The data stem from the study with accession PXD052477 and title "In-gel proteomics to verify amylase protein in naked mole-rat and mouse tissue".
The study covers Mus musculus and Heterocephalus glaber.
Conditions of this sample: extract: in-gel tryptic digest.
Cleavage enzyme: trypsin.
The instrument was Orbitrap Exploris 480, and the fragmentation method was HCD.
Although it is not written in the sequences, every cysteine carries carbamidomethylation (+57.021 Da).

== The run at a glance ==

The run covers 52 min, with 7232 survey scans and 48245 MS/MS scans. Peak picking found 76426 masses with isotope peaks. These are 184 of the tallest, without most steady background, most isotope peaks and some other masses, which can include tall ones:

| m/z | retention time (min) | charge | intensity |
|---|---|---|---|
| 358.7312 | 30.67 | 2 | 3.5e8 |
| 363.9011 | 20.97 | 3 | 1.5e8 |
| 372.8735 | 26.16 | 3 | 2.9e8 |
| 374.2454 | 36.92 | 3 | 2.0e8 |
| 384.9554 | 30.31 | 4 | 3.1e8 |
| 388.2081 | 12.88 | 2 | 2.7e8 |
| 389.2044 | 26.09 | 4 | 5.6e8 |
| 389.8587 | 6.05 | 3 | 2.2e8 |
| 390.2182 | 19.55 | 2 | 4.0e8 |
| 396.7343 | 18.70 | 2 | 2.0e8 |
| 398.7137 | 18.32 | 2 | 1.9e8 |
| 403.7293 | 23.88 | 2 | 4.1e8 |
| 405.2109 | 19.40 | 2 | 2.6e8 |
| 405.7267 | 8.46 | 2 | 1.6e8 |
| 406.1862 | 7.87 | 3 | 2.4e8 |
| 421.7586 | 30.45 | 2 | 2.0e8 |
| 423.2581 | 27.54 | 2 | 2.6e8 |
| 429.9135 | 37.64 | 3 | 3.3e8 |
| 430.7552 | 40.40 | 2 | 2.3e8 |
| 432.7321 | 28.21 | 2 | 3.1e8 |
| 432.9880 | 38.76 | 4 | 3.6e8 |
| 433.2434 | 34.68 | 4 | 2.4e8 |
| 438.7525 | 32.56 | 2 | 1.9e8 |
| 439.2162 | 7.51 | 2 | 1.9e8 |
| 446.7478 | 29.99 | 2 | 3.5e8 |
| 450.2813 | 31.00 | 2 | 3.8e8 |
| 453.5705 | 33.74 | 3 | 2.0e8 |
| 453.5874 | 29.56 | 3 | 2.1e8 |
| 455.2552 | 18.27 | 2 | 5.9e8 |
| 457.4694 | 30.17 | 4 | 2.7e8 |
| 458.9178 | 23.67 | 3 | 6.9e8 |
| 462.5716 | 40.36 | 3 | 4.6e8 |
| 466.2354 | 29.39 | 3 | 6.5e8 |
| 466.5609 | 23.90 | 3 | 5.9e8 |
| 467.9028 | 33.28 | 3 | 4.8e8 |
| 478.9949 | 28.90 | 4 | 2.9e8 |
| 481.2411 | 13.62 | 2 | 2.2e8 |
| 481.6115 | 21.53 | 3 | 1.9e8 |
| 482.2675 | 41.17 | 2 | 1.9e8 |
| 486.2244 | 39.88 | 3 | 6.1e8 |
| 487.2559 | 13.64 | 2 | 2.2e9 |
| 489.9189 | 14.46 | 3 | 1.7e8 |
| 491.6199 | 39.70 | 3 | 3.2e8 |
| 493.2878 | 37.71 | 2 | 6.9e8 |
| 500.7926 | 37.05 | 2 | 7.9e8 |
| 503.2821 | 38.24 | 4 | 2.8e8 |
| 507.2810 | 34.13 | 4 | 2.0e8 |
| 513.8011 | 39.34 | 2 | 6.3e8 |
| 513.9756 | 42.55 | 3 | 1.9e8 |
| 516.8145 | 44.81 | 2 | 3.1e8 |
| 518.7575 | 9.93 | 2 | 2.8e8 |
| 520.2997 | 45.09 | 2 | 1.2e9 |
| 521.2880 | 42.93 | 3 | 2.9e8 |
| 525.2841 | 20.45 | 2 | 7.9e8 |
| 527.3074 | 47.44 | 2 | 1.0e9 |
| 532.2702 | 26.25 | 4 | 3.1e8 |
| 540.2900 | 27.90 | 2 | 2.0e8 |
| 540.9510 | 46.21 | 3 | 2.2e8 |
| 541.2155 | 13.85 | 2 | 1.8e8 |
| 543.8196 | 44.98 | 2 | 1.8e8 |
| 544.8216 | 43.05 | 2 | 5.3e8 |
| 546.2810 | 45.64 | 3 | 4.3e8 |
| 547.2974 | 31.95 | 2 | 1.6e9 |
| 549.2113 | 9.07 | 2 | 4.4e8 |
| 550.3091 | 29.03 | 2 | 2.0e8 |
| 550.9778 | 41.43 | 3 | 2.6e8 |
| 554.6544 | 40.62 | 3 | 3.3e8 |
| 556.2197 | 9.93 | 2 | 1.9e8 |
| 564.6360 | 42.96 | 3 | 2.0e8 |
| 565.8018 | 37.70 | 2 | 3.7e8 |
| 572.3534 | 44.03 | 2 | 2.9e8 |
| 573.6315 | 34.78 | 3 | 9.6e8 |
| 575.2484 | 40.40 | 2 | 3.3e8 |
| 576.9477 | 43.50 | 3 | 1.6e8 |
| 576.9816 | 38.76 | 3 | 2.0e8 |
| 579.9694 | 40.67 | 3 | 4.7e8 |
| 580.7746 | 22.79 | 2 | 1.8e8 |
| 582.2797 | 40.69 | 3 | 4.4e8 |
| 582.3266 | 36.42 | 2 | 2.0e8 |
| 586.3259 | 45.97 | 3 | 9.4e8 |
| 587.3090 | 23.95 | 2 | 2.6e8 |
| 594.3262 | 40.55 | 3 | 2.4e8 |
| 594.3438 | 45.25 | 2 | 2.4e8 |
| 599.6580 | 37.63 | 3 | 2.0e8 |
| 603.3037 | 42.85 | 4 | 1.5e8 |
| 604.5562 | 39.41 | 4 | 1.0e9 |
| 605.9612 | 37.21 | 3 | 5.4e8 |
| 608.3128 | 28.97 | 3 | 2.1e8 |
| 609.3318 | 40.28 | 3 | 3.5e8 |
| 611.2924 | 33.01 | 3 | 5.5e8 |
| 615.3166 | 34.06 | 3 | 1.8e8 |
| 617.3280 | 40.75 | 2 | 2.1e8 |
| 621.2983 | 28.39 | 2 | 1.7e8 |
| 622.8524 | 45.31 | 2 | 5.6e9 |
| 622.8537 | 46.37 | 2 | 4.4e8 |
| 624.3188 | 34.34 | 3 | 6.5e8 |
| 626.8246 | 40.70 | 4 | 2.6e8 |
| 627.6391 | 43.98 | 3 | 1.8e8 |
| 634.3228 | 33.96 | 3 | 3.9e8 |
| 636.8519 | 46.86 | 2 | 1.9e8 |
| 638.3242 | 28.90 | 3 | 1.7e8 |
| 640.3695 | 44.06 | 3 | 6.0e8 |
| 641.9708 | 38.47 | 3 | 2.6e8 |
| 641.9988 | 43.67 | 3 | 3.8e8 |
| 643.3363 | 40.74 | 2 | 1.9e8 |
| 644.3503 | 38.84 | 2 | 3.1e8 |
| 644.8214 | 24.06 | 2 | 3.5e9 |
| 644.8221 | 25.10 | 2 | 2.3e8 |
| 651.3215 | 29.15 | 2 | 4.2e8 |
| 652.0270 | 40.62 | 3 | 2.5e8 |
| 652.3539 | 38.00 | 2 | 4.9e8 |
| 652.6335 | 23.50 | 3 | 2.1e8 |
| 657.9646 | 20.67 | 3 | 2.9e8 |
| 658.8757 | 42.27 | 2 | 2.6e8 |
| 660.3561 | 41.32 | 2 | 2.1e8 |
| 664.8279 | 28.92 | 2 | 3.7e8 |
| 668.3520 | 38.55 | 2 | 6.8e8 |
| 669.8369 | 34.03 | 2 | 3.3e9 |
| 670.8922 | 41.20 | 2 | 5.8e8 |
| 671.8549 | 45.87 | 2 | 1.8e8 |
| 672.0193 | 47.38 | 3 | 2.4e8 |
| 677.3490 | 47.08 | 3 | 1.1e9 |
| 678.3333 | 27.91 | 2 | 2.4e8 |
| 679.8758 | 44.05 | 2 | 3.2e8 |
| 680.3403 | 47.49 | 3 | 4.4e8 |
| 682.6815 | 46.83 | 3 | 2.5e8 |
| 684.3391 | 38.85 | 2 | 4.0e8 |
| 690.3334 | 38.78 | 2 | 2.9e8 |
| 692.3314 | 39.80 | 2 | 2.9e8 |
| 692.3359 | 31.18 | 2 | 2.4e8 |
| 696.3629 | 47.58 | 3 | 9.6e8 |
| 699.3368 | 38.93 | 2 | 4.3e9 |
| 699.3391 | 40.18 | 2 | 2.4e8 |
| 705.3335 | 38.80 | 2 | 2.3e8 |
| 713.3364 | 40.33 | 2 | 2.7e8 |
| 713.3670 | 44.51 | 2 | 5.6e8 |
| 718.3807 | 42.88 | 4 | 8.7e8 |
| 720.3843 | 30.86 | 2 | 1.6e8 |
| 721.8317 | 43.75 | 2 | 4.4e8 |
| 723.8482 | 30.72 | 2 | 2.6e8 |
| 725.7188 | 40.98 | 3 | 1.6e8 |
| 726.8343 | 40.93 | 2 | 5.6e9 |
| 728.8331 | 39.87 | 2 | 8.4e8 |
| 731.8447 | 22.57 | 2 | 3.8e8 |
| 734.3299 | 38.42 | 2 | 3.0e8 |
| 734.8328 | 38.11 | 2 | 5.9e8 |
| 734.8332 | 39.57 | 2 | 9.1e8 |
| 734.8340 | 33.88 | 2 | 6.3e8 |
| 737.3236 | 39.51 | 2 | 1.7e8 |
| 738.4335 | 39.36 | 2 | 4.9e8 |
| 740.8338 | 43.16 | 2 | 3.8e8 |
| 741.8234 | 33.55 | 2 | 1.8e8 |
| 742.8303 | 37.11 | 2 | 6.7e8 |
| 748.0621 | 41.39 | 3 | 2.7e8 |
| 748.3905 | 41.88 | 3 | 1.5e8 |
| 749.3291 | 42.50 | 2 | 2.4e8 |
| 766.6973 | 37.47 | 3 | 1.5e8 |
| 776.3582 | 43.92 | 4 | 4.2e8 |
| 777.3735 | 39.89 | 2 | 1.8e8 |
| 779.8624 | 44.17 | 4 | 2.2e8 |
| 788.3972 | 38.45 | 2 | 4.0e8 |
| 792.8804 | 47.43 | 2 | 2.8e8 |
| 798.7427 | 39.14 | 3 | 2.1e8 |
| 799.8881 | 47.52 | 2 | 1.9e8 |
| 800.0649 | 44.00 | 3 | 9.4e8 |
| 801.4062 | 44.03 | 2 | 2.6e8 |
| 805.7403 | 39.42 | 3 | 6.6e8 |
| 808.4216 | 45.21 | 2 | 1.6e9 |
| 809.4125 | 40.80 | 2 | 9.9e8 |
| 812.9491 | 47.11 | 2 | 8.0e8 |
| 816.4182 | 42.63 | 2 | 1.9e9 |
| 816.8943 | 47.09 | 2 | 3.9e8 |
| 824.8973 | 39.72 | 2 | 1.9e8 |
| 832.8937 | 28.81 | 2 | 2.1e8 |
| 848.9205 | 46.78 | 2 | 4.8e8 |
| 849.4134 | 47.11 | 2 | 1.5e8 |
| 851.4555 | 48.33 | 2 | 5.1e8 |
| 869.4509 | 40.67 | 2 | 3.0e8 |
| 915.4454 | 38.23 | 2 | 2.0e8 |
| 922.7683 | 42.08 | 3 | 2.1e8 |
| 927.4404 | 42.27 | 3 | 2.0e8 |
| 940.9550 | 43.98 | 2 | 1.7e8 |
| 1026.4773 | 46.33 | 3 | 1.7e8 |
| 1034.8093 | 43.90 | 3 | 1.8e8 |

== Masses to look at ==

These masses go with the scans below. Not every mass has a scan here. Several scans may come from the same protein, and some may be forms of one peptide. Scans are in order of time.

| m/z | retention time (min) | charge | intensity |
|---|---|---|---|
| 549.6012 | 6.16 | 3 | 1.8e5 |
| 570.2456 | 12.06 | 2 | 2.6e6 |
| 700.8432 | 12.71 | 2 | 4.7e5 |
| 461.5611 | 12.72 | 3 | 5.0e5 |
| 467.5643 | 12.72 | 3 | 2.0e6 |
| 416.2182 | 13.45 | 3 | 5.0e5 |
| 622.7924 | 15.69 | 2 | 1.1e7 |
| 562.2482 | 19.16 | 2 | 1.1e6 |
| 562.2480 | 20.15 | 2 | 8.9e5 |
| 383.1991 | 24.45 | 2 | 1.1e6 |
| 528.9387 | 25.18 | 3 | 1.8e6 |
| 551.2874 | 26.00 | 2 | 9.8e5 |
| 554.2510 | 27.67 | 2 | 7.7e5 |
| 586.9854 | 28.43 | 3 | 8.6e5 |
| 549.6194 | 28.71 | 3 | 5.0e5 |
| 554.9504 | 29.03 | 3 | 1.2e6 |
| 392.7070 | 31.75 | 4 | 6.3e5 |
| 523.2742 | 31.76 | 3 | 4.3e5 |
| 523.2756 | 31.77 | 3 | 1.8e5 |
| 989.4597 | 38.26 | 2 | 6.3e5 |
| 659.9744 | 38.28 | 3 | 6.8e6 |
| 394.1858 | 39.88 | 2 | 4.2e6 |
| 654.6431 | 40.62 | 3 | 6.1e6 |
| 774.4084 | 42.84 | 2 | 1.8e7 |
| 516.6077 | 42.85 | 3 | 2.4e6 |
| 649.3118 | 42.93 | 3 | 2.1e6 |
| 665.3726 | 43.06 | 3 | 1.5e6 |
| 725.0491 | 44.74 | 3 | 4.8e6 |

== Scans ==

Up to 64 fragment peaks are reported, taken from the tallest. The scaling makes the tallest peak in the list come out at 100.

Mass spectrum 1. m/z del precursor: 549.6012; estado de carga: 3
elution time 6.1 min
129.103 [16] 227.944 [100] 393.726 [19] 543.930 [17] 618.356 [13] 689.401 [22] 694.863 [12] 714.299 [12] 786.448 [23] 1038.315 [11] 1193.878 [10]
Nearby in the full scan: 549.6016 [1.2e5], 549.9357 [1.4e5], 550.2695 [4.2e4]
Interpretation: EETDKEEPASKQQK 0.90
Interpreted peaks: 129.103 (y1-H2O) | 393.726 (y7++) | 543.930 (precursor-NH3+++) | 618.356 (y5) | 689.401 (y6) | 694.863 (y12++) | 714.299 (b6-H2O) | 786.448 (y7)

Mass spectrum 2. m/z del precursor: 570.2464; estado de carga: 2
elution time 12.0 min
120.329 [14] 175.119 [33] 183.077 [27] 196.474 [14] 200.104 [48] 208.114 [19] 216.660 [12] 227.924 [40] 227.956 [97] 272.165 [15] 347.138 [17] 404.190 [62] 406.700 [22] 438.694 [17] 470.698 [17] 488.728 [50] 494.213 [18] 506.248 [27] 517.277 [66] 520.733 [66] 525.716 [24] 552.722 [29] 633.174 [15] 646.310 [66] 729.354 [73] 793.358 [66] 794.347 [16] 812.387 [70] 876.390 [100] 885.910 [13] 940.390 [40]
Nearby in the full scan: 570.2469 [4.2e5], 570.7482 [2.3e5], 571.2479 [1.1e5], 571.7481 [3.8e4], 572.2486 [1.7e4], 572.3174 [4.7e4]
Interpretation: AQM[+15.9949]M[+15.9949]ELNDR 0.99
Interpreted peaks: 175.119 (y1) | 183.077 (b2-NH3) | 200.104 (b2) | 347.138 (b3) | 404.190 (y3) | 470.698 (y7++) | 517.277 (y4) | 525.716 (y8-H2O++) | 646.310 (y5) | 729.354 (y6-CH4SO) | 793.358 (y6) | 876.390 (y7-CH4SO) | 940.390 (y7)

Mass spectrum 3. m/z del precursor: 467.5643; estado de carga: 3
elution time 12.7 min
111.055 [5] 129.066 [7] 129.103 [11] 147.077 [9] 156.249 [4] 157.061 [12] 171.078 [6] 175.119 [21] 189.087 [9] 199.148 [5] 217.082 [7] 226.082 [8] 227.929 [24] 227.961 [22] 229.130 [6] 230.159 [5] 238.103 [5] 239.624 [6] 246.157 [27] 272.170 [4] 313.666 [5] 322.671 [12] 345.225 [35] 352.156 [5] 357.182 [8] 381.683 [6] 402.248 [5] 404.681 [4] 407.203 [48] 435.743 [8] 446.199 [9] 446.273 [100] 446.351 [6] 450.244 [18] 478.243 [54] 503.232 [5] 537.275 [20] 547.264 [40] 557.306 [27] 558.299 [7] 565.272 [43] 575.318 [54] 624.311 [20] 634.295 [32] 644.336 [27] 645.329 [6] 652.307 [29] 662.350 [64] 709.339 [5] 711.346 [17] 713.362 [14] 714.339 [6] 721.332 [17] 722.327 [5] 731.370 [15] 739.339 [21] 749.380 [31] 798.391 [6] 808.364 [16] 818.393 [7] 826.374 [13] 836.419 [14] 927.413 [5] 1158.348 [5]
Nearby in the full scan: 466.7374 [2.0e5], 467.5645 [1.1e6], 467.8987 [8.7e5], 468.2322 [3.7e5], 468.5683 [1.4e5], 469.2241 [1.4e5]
Interpretation: RSYASSSSETVAR 0.99
Interpreted peaks: 175.119 (y1) | 189.087 (int. SE-CO) | 217.082 (int. SE) | 229.130 (y2-NH3) | 239.624 (b4++) | 246.157 (y2) | 322.671 (y6-H2O++) | 345.225 (y3) | 404.681 (b8-H2O++) | 407.203 (b3) | 446.273 (y4) | 450.244 (a4) | 478.243 (b4) | 547.264 (b5-H2O) | 557.306 (y5-H2O) | 565.272 (b5) | 575.318 (y5) | 624.311 (a6) | 634.295 (b6-H2O) | 644.336 (y6-H2O) | 645.329 (y6-NH3) | 652.307 (b6) | 662.350 (y6) | 711.346 (a7) | 721.332 (b7-H2O) | 731.370 (y7-H2O) | 739.339 (b7) | 749.380 (y7) | 808.364 (b8-H2O) | 818.393 (y8-H2O) | 826.374 (b8) | 836.419 (y8)

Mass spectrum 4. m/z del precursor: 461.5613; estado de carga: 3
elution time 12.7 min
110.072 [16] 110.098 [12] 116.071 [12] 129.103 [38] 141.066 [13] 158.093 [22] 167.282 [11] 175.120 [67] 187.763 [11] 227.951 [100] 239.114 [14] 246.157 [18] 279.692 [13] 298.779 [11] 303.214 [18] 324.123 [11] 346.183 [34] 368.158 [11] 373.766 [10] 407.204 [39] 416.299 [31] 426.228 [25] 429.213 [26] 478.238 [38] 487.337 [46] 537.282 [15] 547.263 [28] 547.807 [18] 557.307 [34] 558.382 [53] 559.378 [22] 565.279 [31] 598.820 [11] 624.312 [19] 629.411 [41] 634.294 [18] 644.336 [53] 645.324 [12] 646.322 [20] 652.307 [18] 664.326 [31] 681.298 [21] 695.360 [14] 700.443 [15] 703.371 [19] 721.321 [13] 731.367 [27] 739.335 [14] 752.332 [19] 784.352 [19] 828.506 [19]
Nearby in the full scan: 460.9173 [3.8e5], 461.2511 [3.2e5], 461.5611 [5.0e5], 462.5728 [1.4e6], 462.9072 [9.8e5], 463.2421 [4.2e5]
Compared with scan 3, the neutral mass is about 18.01 Da lighter. Recurring here: scan 3's b3, b4, b5, b6, b7, y1 and y2. Moved by the same mass: scan 3's y5 to 557.307, y6 to 644.336, y7 to 731.367.
Interpretation: RSYASSSSET[-18.0106]VAR 0.55; else RSYASSSSE[-18.0106]TVAR 0.20; else RSYASSSS[-18.0106]ETVAR 0.15
The fragments leave the site open.
Interpreted peaks for the leading candidate: 158.093 (y1-NH3) | 175.120 (y1) | 246.157 (y2) | 407.204 (b3) | 478.238 (b4) | 537.282 (a5) | 547.263 (b5-H2O) | 557.307 (y5) | 565.279 (b5) | 624.312 (a6) | 634.294 (b6-H2O) | 644.336 (y6) | 652.307 (b6) | 721.321 (b7-H2O) | 731.367 (y7) | 739.335 (b7)

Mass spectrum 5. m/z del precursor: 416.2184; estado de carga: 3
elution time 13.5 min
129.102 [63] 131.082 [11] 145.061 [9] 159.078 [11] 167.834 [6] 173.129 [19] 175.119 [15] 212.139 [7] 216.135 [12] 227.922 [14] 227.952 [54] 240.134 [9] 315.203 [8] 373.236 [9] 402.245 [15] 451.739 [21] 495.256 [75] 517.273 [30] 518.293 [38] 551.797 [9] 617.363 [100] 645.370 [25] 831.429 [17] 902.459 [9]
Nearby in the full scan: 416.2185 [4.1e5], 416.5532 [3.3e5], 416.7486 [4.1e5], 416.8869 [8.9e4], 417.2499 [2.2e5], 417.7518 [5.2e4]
Interpretation: GSLSAGEKDQVR 0.99
Interpreted peaks: 145.061 (b2) | 175.119 (y1) | 240.134 (b3-H2O) | 402.245 (y3) | 451.739 (y8++) | 495.256 (y9++) | 517.273 (y4) | 551.797 (y10++) | 645.370 (y5) | 831.429 (y7)

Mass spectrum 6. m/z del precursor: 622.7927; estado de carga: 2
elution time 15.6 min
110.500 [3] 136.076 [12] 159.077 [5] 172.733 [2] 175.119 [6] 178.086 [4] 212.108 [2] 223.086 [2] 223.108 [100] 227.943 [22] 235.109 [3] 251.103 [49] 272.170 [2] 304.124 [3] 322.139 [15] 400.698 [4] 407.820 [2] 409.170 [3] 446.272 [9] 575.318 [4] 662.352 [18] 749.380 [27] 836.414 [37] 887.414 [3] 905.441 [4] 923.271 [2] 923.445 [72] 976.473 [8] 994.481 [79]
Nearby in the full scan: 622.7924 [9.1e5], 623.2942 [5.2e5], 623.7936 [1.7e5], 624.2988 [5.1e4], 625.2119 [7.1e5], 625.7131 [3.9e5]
Compared with scan 3, the neutral mass is about 156.10 Da lighter. Recurring here: that scan's y1, y4, y5, y6, y7 and y8. Moved by the same mass: scan 3's b3 to 251.103 (b2 here), b4 to 322.139 (b3 here), b5 to 409.170 (b4 here).
Interpretation: SYASSSSETVAR 0.99
Interpreted peaks: 136.076 (Y immonium) | 159.077 (int. AS) | 175.119 (y1) | 223.108 (a2) | 235.109 (int. YA) | 251.103 (b2) | 322.139 (b3) | 409.170 (b4) | 446.272 (y4) | 575.318 (y5) | 662.352 (y6) | 749.380 (y7) | 836.414 (y8) | 905.441 (y9-H2O) | 923.445 (y9) | 976.473 (y10-H2O) | 994.481 (y10)

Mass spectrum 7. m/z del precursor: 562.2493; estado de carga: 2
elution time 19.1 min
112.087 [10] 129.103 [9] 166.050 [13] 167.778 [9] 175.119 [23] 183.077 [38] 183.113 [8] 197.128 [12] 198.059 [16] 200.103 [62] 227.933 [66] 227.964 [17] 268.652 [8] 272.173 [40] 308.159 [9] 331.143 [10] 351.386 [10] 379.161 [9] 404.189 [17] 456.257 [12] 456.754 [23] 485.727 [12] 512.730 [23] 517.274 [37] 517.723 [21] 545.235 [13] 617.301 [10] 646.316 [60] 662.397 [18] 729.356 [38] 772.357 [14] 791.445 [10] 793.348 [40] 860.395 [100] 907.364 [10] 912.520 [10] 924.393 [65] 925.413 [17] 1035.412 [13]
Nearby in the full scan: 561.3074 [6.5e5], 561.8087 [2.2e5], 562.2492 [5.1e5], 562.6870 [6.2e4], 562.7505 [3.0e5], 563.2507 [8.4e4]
Against scan 2, this peptide measures about 15.99 Da lighter. Shared peaks include that scan's b2, y1, y3, y4, y5 and y6. Shifted by that mass: that scan's b3 to 331.143, y7 to 924.393.
Interpretation: AQMM[+15.9949]ELNDR 0.99
Interpreted peaks: 112.087 (R-NH3 immonium) | 175.119 (y1) | 183.077 (b2-NH3) | 200.103 (b2) | 331.143 (b3) | 404.189 (y3) | 517.274 (y4) | 517.723 (y8-H2O++) | 646.316 (y5) | 729.356 (y6-CH4SO) | 793.348 (y6) | 860.395 (y7-CH4SO) | 907.364 (y7-NH3) | 924.393 (y7)

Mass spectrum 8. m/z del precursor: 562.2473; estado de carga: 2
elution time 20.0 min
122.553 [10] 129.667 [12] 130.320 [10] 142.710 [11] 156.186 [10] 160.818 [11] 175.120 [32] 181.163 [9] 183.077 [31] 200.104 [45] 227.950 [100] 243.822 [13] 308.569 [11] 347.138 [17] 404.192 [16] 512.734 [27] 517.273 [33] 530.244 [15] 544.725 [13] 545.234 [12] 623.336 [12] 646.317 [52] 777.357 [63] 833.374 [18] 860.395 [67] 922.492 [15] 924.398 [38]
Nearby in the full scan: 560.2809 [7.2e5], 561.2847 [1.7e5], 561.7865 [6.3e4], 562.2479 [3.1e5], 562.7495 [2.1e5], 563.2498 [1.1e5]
The same precursor as scan 7. A modification may sit on another residue here, which would move the fragments between the two sites. Shared peaks include scan 7's b2, y1, y3, y4, y5 and y7.
Interpretation: AQM[+15.9949]MELNDR 0.99
Interpreted peaks: 175.120 (y1) | 183.077 (b2-NH3) | 200.104 (b2) | 347.138 (b3) | 404.192 (y3) | 517.273 (y4) | 646.317 (y5) | 777.357 (y6) | 860.395 (y7-CH4SO) | 924.398 (y7)

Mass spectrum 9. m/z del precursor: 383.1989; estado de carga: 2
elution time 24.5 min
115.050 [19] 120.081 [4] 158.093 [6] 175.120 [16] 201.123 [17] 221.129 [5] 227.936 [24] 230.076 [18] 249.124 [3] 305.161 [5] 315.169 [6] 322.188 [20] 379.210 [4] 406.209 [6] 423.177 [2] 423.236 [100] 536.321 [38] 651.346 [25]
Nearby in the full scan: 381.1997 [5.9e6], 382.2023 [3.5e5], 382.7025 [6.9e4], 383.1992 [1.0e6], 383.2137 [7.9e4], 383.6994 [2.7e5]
Interpretation: GGDITFR 0.99
Interpreted peaks: 115.050 (b2) | 120.081 (F immonium) | 158.093 (y1-NH3) | 175.120 (y1) | 221.129 (int. TF-CO) | 230.076 (b3) | 249.124 (int. TF) | 305.161 (y2-NH3) | 322.188 (y2) | 406.209 (y3-NH3) | 423.236 (y3) | 536.321 (y4) | 651.346 (y5)

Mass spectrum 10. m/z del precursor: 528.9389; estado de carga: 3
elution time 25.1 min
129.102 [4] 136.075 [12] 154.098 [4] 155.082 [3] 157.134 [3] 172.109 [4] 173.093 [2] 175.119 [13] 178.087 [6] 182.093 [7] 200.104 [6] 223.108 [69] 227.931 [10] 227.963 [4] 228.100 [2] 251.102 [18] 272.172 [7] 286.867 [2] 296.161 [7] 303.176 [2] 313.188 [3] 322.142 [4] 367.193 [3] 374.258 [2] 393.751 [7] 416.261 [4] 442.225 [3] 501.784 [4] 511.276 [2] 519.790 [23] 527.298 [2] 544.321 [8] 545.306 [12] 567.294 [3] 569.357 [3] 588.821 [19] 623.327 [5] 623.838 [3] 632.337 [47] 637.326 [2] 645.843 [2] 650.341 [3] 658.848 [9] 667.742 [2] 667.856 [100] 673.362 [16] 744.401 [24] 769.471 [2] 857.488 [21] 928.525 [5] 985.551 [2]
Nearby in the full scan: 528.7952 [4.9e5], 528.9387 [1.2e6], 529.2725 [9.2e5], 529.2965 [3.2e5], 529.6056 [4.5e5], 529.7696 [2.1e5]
Against scan 6, this peptide measures about 340.22 Da heavier. Shared peaks include that scan's b2, b3 and y1.
Interpretation: SYASSSSETVAR[+14.0157]GLR 0.80
Interpreted peaks: 136.075 (Y immonium) | 175.119 (y1) | 223.108 (a2) | 251.102 (b2) | 322.142 (b3) | 393.751 (y7++) | 501.784 (y9++) | 545.306 (y10++) | 569.357 (y5-NH3) | 588.821 (y11++) | 623.327 (y12-H2O++) | 632.337 (y12++) | 658.848 (y13-H2O++) | 667.856 (y13++) | 769.471 (y7-NH3) | 985.551 (y9-NH3)

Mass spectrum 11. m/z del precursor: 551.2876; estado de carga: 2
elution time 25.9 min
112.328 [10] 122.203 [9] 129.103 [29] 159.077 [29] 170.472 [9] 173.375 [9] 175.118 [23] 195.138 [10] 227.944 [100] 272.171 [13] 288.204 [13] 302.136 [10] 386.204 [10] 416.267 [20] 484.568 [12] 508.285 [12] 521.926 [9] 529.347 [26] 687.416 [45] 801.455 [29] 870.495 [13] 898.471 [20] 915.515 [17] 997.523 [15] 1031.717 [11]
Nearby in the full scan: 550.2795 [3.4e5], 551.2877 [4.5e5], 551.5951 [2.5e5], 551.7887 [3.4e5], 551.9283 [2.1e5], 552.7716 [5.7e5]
Interpretation: DANNGTLQLR 0.99
Interpreted peaks: 159.077 (a2) | 175.118 (y1) | 288.204 (y2) | 386.204 (int. NGTL) | 416.267 (y3) | 529.347 (y4) | 687.416 (y6) | 801.455 (y7) | 898.471 (y8-NH3) | 915.515 (y8)

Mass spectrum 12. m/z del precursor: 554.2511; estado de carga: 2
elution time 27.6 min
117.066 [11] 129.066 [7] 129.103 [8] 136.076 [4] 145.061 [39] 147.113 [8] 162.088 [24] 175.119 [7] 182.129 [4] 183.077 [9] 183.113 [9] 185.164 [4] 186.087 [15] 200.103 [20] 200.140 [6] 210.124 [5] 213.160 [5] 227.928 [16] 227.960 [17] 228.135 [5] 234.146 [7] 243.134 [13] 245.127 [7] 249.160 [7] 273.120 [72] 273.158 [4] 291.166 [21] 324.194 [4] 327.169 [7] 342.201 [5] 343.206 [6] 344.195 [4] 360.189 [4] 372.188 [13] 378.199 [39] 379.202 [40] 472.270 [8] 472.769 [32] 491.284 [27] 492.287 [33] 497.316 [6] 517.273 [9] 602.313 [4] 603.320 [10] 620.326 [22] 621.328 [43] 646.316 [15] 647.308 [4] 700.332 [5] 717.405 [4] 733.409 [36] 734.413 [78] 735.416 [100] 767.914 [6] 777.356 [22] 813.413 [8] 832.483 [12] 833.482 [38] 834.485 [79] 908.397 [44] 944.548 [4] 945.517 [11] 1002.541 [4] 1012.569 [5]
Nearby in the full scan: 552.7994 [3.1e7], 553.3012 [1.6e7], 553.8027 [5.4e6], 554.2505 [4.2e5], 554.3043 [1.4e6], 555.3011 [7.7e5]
Against scan 8, this peptide measures about 15.99 Da lighter. Shared peaks include scan 8's b2, y1, y4, y5 and y6. Shifted by that mass: that scan's y7 to 908.397.
Interpretation: AQMMELNDR 0.99
Interpreted peaks: 175.119 (y1) | 183.077 (b2-NH3) | 200.103 (b2) | 273.120 (y2-NH3) | 517.273 (y4) | 646.316 (y5) | 777.356 (y6) | 908.397 (y7)
Apparently also in the isolation window: SGQVLEISGSK [z=2] - 145.061 (b2) | 147.113 (y1) | 234.146 (y2) | 291.166 (y3) | 372.188 (b4) | 378.199 (y4) | 491.284 (y5) | 620.326 (y6) | 733.409 (y7) | 832.483 (y8)

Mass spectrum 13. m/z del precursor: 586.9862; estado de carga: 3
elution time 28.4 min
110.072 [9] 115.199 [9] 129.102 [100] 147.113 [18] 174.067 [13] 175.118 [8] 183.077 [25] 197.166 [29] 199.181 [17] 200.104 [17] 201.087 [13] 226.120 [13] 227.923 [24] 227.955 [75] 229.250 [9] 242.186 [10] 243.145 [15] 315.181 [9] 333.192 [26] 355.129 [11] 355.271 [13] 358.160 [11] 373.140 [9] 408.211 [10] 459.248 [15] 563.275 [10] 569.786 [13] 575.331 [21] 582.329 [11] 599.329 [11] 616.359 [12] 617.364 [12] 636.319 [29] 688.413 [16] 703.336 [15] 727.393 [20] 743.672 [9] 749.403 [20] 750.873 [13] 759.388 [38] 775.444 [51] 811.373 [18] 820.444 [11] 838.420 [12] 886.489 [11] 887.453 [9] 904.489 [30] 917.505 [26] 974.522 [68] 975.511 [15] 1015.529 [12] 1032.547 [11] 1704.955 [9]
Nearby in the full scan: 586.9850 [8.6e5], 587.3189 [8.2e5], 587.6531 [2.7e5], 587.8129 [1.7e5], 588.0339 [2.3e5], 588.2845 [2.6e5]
Interpretation: KIIEDQQESLNKWK 0.99
Interpreted peaks: 129.102 (y1-H2O) | 147.113 (y1) | 242.186 (b2) | 315.181 (y2-H2O) | 333.192 (y2) | 355.271 (b3) | 358.160 (int. IED) | 575.331 (y4) | 688.413 (y5) | 727.393 (b6) | 750.873 (y12-NH3++) | 759.388 (y12++) | 775.444 (y6) | 838.420 (b7-NH3) | 886.489 (y7-H2O) | 887.453 (y7-NH3) | 904.489 (y7) | 1015.529 (y8-NH3) | 1032.547 (y8)
Apparently also in the isolation window: AQGPAIDLSSSK [z=2] - 200.104 (b2) | 408.211 (y4) | 636.319 (y6) | 749.403 (y7) | 820.444 (y8) | 974.522 (y10)

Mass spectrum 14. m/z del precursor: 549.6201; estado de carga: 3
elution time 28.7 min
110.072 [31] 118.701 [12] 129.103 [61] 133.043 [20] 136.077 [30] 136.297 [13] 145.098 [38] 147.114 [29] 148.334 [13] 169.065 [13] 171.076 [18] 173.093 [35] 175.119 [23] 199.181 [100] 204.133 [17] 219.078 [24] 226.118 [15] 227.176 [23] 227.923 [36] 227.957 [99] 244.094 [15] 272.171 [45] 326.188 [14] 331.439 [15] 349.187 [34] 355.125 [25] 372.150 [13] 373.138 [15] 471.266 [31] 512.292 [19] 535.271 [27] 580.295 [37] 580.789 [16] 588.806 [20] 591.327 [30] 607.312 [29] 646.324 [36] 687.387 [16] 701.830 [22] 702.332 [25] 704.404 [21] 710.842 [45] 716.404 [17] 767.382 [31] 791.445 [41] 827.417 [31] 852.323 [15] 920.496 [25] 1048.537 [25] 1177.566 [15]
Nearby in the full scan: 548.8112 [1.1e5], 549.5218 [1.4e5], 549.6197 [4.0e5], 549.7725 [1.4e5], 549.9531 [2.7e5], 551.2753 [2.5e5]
Interpretation: IIEDQQESLNKW[+15.9949]K 0.90
Interpreted peaks: 129.103 (y1-H2O) | 147.114 (y1) | 199.181 (a2) | 227.176 (b2) | 349.187 (y2) | 355.125 (int. EDQ-H2O) | 372.150 (int. DQQ) | 373.138 (int. EDQ) | 580.295 (y9-NH3++) | 588.806 (y9++) | 591.327 (y4) | 646.324 (y10++) | 687.387 (y5-NH3) | 701.830 (y11-H2O++) | 702.332 (y11-NH3++) | 704.404 (y5) | 710.842 (y11++) | 767.382 (y12++) | 791.445 (y6) | 920.496 (y7) | 1048.537 (y8)

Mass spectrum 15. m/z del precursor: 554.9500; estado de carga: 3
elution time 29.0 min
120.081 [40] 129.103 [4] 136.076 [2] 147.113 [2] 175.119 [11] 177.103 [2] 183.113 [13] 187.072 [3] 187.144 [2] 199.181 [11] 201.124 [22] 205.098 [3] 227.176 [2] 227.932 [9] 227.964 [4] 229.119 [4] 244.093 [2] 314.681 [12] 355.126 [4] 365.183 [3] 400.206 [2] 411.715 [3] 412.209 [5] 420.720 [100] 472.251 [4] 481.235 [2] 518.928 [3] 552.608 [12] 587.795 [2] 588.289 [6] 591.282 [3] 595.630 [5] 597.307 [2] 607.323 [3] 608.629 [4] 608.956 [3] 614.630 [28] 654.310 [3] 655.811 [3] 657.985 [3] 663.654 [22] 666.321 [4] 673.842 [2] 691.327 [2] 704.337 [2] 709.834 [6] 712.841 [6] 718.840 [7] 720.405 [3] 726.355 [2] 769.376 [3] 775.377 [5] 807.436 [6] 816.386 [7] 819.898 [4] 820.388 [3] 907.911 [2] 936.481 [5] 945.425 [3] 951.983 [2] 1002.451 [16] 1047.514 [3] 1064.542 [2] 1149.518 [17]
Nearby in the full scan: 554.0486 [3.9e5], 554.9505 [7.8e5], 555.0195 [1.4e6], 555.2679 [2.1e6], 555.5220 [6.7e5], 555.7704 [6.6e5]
Interpretation: IIEDQQESLNKW[+31.9898]K 0.40
Interpreted peaks: 129.103 (y1-H2O) | 147.113 (y1) | 199.181 (a2) | 227.176 (b2) | 365.183 (y2) | 587.795 (y9-H2O++) | 588.289 (y9-NH3++) | 607.323 (y4) | 654.310 (y10++) | 709.834 (y11-H2O++) | 718.840 (y11++) | 720.405 (y5) | 775.377 (y12++) | 807.436 (y6) | 936.481 (y7) | 1047.514 (y8-NH3) | 1064.542 (y8)

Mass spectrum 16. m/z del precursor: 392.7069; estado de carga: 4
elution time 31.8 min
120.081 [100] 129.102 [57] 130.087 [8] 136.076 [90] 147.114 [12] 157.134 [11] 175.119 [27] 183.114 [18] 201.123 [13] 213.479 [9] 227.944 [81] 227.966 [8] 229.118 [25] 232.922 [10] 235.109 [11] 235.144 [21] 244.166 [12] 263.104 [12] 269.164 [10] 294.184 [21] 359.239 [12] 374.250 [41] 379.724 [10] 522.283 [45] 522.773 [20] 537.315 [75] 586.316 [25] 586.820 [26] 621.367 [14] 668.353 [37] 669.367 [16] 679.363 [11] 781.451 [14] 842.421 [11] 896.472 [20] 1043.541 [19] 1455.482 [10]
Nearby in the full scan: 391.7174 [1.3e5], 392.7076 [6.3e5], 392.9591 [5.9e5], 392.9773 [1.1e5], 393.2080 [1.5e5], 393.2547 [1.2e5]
Interpretation: LDHRFDLMYAKR isolated at M+3 0.90
Interpreted peaks: 120.081 (F immonium) | 136.076 (Y immonium) | 175.119 (y1) | 201.123 (a2) | 229.118 (b2) | 235.109 (int. YA) | 263.104 (int. FD) | 269.164 (y4++) | 374.250 (y3) | 522.283 (b4) | 537.315 (y4) | 668.353 (y5) | 781.451 (y6) | 896.472 (y7) | 1043.541 (y8)

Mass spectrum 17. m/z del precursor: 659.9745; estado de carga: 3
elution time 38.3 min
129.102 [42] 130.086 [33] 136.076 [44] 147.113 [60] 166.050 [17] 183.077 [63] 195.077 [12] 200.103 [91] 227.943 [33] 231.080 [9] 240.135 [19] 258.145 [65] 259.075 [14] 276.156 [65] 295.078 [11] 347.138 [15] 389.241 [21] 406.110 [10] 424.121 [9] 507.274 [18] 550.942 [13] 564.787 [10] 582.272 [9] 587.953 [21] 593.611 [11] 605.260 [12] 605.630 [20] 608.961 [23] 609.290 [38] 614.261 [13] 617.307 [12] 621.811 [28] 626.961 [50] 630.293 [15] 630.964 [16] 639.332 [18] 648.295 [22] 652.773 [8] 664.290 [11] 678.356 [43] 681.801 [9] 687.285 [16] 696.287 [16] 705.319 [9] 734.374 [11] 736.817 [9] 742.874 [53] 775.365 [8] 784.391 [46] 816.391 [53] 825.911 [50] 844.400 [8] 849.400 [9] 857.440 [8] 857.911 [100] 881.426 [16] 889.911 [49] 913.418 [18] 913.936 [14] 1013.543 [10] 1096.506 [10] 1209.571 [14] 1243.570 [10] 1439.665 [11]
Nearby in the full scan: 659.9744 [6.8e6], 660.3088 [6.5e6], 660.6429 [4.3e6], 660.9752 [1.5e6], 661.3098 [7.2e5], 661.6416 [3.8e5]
Relative to scan 2, this peptide measures about 838.42 Da heavier. The peaks in common include scan 2's b2 and b3. Moved by the same mass, divided by the ion's charge: that scan's y1 to 1013.543 (y8 here), y7++ to 889.911 (y14++ here).
Interpretation: AQM[+15.9949]M[+15.9949]ELNDRFASYIEK 0.99
Interpreted peaks: 129.102 (y1-H2O) | 130.086 (y1-NH3) | 136.076 (Y immonium) | 147.113 (y1) | 183.077 (b2-NH3) | 200.103 (b2) | 258.145 (y2-H2O) | 276.156 (y2) | 295.078 (int. M[+15.9949]M[+15.9949]) | 347.138 (b3) | 389.241 (y3) | 406.110 (int. M[+15.9949]M[+15.9949]E-H2O) | 424.121 (int. M[+15.9949]M[+15.9949]E) | 507.274 (y8++) | 564.787 (y9++) | 593.611 (y14+++) | 621.811 (y10++) | 639.332 (y5) | 678.356 (y11++) | 742.874 (y12++) | 784.391 (y13-CH4SO++) | 816.391 (y13++) | 857.440 (y7) | 857.911 (y14-CH4SO++) | 889.911 (y14++) | 1013.543 (y8)

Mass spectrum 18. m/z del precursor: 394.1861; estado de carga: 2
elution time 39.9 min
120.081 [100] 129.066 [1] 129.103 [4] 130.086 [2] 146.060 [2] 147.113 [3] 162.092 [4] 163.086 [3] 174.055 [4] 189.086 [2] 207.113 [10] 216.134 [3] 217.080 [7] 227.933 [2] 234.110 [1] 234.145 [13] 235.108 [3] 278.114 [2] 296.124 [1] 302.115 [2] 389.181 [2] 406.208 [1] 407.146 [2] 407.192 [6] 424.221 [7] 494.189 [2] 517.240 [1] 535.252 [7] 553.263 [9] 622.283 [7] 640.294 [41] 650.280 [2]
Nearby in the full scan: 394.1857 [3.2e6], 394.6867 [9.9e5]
Interpretation: FSATSM[+15.9949]K 0.55
Interpreted peaks: 120.081 (F immonium) | 129.103 (y1-H2O) | 130.086 (y1-NH3) | 147.113 (y1) | 189.086 (int. TS) | 207.113 (a2) | 235.108 (b2) | 389.181 (b4-H2O) | 407.192 (b4) | 535.252 (y5-H2O) | 553.263 (y5) | 622.283 (y6-H2O) | 640.294 (y6)

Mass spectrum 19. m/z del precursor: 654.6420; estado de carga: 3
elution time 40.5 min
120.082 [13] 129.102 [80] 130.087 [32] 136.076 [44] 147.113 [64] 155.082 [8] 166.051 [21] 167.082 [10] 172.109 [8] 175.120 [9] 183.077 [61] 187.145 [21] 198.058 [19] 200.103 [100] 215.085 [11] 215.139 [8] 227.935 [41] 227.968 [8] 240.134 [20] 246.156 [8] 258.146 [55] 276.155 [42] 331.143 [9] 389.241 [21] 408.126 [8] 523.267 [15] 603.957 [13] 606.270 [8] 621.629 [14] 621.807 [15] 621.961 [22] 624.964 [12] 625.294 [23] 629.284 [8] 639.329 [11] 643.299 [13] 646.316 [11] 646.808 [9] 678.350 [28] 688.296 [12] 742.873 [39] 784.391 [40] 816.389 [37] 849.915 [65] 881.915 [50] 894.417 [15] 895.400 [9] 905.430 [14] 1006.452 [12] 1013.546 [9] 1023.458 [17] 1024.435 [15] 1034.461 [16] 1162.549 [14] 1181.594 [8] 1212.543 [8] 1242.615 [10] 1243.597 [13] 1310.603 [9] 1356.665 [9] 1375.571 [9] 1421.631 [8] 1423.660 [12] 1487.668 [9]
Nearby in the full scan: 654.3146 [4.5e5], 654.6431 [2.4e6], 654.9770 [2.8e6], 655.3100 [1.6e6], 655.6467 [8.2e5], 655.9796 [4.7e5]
Relative to scan 17, the neutral mass is about 16.00 Da lighter. Shared peaks include that scan's y2, y3, y5, y8, y10++, y11++, y12++ and y13++. Shifted by that mass, divided by the ion's charge: scan 17's b3 to 331.143, y14++ to 881.915.
Interpretation: AQMM[+15.9949]ELNDRFASYIEK 0.99
Interpreted peaks: 120.082 (F immonium) | 129.102 (y1-H2O) | 130.087 (y1-NH3) | 136.076 (Y immonium) | 147.113 (y1) | 172.109 (a2) | 183.077 (b2-NH3) | 200.103 (b2) | 258.146 (y2-H2O) | 276.155 (y2) | 331.143 (b3) | 389.241 (y3) | 408.126 (int. MM[+15.9949]E) | 621.807 (y10++) | 639.329 (y5) | 678.350 (y11++) | 742.873 (y12++) | 784.391 (y13-CH4SO++) | 816.389 (y13++) | 849.915 (y14-CH4SO++) | 881.915 (y14++) | 1013.546 (y8) | 1242.615 (y10)

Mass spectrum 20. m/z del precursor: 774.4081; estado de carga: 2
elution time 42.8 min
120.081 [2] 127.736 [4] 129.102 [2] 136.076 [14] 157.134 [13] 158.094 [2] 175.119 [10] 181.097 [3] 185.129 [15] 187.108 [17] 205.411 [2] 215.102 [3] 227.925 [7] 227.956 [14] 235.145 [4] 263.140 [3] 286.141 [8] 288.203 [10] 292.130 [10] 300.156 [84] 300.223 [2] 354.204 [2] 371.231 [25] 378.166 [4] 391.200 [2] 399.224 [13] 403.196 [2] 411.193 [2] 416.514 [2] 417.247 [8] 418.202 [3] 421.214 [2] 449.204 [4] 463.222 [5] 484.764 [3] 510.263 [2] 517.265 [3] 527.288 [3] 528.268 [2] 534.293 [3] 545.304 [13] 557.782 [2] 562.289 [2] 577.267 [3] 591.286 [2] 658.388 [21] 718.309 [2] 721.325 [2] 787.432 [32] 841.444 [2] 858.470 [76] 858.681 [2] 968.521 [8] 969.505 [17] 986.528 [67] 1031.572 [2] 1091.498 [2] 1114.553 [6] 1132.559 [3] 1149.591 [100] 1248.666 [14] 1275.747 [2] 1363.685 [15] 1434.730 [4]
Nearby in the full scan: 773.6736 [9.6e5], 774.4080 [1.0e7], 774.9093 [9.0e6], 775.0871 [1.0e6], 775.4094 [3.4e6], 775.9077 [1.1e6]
Interpretation: LADVYQAELQELR 0.99
Interpreted peaks: 136.076 (Y immonium) | 157.134 (a2) | 158.094 (y1-NH3) | 175.119 (y1) | 185.129 (b2) | 187.108 (int. DV-CO) | 215.102 (int. DV) | 235.145 (int. VY-CO) | 263.140 (int. VY) | 286.141 (int. ADV) | 288.203 (y2) | 292.130 (int. YQ) | 300.156 (b3) | 371.231 (a4) | 378.166 (int. DVY) | 391.200 (int. VYQ) | 399.224 (b4) | 417.247 (y3) | 449.204 (int. ADVY) | 484.764 (y8-H2O++) | 527.288 (y4-H2O) | 534.293 (a5) | 545.304 (y4) | 562.289 (b5) | 658.388 (y5) | 787.432 (y6) | 841.444 (y7-NH3) | 858.470 (y7) | 968.521 (y8-H2O) | 969.505 (y8-NH3) | 986.528 (y8) | 1114.553 (b10-NH3) | 1132.559 (y9-NH3) | 1149.591 (y9) | 1248.666 (y10) | 1363.685 (y11) | 1434.730 (y12)

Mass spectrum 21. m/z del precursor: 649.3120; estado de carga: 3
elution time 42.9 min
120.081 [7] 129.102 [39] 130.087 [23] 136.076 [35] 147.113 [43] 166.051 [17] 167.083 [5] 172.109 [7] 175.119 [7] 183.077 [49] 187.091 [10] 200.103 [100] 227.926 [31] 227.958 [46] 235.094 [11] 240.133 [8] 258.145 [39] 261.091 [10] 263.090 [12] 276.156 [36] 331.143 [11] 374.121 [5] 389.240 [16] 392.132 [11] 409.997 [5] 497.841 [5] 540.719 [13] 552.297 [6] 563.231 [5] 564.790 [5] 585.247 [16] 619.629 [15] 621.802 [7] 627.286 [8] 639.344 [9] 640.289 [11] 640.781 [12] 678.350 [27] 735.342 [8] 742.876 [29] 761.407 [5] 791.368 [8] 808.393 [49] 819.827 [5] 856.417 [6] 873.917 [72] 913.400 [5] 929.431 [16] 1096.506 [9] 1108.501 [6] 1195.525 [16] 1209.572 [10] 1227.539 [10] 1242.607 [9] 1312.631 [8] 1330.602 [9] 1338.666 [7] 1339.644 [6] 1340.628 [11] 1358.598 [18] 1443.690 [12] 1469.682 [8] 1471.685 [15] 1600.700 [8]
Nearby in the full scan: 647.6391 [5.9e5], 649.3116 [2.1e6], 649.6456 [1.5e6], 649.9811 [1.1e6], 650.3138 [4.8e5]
Relative to scan 19, the neutral mass is about 15.99 Da lighter. The peaks in common include that scan's y1, y2, y3, y5, y10, y10++, y11++ and y12++. Shifted by that mass, divided by the ion's charge: that scan's y13++ to 808.393, y14++ to 873.917.
Interpretation: AQMMELNDRFASYIEK 0.99
Interpreted peaks: 120.081 (F immonium) | 129.102 (y1-H2O) | 130.087 (y1-NH3) | 136.076 (Y immonium) | 147.113 (y1) | 172.109 (a2) | 183.077 (b2-NH3) | 200.103 (b2) | 235.094 (int. MM-CO) | 258.145 (y2-H2O) | 261.091 (int. ME) | 263.090 (int. MM) | 276.156 (y2) | 331.143 (b3) | 374.121 (int. MME-H2O) | 389.240 (y3) | 392.132 (int. MME) | 552.297 (y4) | 564.790 (y9++) | 621.802 (y10++) | 639.344 (y5) | 678.350 (y11++) | 742.876 (y12++) | 808.393 (y13++) | 873.917 (y14++) | 929.431 (y15-NH3++) | 1242.607 (y10) | 1338.666 (y11-NH3)

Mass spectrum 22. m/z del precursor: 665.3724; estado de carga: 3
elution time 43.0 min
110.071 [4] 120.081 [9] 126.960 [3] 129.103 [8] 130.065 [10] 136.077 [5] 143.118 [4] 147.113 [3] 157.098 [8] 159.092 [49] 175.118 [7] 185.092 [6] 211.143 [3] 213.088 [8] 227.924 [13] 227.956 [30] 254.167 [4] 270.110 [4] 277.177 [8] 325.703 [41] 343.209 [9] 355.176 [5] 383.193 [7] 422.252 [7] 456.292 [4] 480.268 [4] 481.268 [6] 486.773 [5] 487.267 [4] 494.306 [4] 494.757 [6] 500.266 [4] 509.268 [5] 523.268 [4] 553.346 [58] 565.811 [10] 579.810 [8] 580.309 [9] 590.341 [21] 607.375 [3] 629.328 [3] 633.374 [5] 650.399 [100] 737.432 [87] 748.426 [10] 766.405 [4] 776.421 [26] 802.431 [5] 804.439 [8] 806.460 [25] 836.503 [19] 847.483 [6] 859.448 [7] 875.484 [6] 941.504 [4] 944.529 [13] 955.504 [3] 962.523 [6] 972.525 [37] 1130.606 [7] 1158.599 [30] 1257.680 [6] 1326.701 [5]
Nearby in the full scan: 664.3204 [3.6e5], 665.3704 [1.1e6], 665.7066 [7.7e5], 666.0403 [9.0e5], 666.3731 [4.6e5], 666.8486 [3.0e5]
Interpretation: LGPDPRPAPAWVSPPLPAR 0.99
Interpreted peaks: 143.118 (a2) | 157.098 (int. SP-CO) | 159.092 (W immonium) | 175.118 (y1) | 185.092 (int. SP) | 211.143 (int. PL) | 213.088 (int. PD) | 270.110 (int. GPD) | 277.177 (y5++) | 325.703 (y6++) | 343.209 (y3) | 355.176 (int. PAW) | 383.193 (b4) | 422.252 (int. PRPA) | 456.292 (y4) | 486.773 (b10++) | 523.268 (int. PAPAW) | 553.346 (y5) | 579.810 (b11++) | 580.309 (b11++ M+1) | 590.341 (int. PRPAPA) | 633.374 (y6-NH3) | 650.399 (y6) | 737.432 (y7) | 804.439 (b8) | 806.460 (y15++) | 836.503 (y8) | 944.529 (a10) | 955.504 (b10-NH3) | 972.525 (b10) | 1130.606 (a11) | 1158.599 (b11) | 1257.680 (b12) | 1326.701 (b13-H2O)

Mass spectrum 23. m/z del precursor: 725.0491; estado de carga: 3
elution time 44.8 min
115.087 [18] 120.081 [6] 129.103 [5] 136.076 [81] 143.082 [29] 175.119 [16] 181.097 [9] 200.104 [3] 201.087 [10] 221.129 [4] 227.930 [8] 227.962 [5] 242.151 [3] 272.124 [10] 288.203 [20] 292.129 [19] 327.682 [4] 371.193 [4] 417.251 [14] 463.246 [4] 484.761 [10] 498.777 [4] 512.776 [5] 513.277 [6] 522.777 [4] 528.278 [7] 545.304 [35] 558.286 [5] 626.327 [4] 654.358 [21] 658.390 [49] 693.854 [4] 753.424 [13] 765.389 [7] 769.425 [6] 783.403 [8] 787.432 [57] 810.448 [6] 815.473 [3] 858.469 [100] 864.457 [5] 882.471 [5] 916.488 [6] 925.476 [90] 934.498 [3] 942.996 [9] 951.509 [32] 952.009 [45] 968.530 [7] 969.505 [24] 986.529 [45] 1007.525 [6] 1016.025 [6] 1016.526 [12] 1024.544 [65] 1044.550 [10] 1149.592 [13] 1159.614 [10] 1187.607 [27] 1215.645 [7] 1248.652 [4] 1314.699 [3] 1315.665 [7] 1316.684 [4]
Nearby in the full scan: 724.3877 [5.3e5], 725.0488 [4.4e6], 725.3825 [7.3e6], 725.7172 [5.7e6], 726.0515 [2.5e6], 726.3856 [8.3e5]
Compared with scan 20, the neutral mass is about 625.32 Da heavier. Shared peaks include that scan's y3, y4, y5, y6, y7, y8, y9 and y10. Moved by the same mass: scan 20's b2 to 810.448 (b8 here), b3 to 925.476 (b9 here), b4 to 1024.544 (b10 here), b5 to 1187.607 (b11 here).
Interpretation: AAEPTRLADVYQAELQELR 0.99
Interpreted peaks: 115.087 (a2) | 136.076 (Y immonium) | 143.082 (b2) | 175.119 (y1) | 200.104 (int. QA) | 201.087 (int. AE) | 242.151 (int. LQ) | 272.124 (b3) | 288.203 (y2) | 292.129 (int. YQ) | 371.193 (int. ELQ) | 417.251 (y3) | 463.246 (b9++) | 484.761 (y8-H2O++) | 512.776 (b10++) | 513.277 (b10++ M+1) | 528.278 (y4-NH3) | 545.304 (y4) | 626.327 (b6) | 654.358 (int. PTRLAD) | 658.390 (y5) | 693.854 (b13++) | 769.425 (y6-H2O) | 787.432 (y6) | 810.448 (b8) | 858.469 (y7) | 925.476 (b9) | 942.996 (y16-NH3++) | 951.509 (y16++) | 952.009 (y16++ M+1) | 969.505 (y8-NH3) | 986.529 (y8) | 1007.525 (b10-NH3) | 1016.025 (y17++) | 1016.526 (y17++ M+1) | 1024.544 (b10) | 1149.592 (y9) | 1159.614 (a11) | 1187.607 (b11) | 1248.652 (y10) | 1315.665 (b12)

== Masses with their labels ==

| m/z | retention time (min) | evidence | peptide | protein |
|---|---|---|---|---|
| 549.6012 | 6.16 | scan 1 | EETDKEEPASKQQK | Ssb |
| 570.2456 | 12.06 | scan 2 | AQM[+15.9949]M[+15.9949]ELNDR | Gfap |
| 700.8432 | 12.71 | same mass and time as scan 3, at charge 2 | RSYASSSSETVAR | Gfap |
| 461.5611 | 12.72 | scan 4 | RSYASSSSET[-18.0106]VAR (site uncertain) | Gfap |
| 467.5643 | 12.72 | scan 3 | RSYASSSSETVAR | Gfap |
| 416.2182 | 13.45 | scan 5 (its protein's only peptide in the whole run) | GSLSAGEKDQVR | Ptgis (rests on one peptide) |
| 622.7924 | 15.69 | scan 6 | SYASSSSETVAR | Gfap |
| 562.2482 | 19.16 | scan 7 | AQMM[+15.9949]ELNDR | Gfap |
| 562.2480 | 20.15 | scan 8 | AQM[+15.9949]MELNDR | Gfap |
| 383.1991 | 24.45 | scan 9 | GGDITFR | Protein NDRG2 (G5BFW4) |
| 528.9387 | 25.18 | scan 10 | SYASSSSETVAR[+14.0157]GLR (uncertain) | Gfap, if the peptide is right |
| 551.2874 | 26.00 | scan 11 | DANNGTLQLR | Ssb |
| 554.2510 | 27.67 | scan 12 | AQMMELNDR | Gfap |
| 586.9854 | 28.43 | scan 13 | KIIEDQQESLNKWK | Ssb |
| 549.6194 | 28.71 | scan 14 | IIEDQQESLNKW[+15.9949]K | Ssb |
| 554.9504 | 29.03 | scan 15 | IIEDQQESLNKW[+31.9898]K (only a guess) | Ssb, if the peptide is right |
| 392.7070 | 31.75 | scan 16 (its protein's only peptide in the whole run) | LDHRFDLMYAKR isolated at M+3 | Tubulin alpha chain (G5C035) (rests on one peptide) |
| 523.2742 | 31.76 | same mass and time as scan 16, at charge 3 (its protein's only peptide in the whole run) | LDHRFDLMYAKR isolated at M+3 | Tubulin alpha chain (G5C035) (rests on one peptide) |
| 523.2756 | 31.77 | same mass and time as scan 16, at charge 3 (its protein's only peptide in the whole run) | LDHRFDLMYAKR isolated at M+3 | Tubulin alpha chain (G5C035) (rests on one peptide) |
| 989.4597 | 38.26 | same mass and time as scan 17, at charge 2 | AQM[+15.9949]M[+15.9949]ELNDRFASYIEK | Gfap |
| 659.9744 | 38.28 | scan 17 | AQM[+15.9949]M[+15.9949]ELNDRFASYIEK | Gfap |
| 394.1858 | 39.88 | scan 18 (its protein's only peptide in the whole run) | FSATSM[+15.9949]K (uncertain) | Nisch, if the peptide is right (rests on one peptide) |
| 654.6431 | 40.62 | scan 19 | AQMM[+15.9949]ELNDRFASYIEK | Gfap |
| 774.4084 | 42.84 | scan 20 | LADVYQAELQELR | Gfap |
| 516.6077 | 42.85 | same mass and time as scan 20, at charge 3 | LADVYQAELQELR | Gfap |
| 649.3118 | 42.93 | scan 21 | AQMMELNDRFASYIEK | Gfap |
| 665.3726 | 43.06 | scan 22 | LGPDPRPAPAWVSPPLPAR | Gfap |
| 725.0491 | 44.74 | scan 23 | AAEPTRLADVYQAELQELR | Gfap |

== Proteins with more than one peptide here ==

- Scans 1, 11, 13 and 14: 4 peptides of Lupus La protein homolog (Ssb, G5C8P9, Heterocephalus glaber). These scans cover residues 288-297, 317-330 and 384-397 of its 405 residues. Scan 15 may belong here too.
- Scans 2, 3, 4, 6, 7, 8, 12, 17, 19, 20, 21, 22 and 23: 7 peptides of Glial fibrillary acidic protein (Gfap, A0AAX6PT32, Heterocephalus glaber). These scans cover residues 11-23, 31-49, 71-86 and 106-124 of its 432 residues. Scan 10 may belong here too.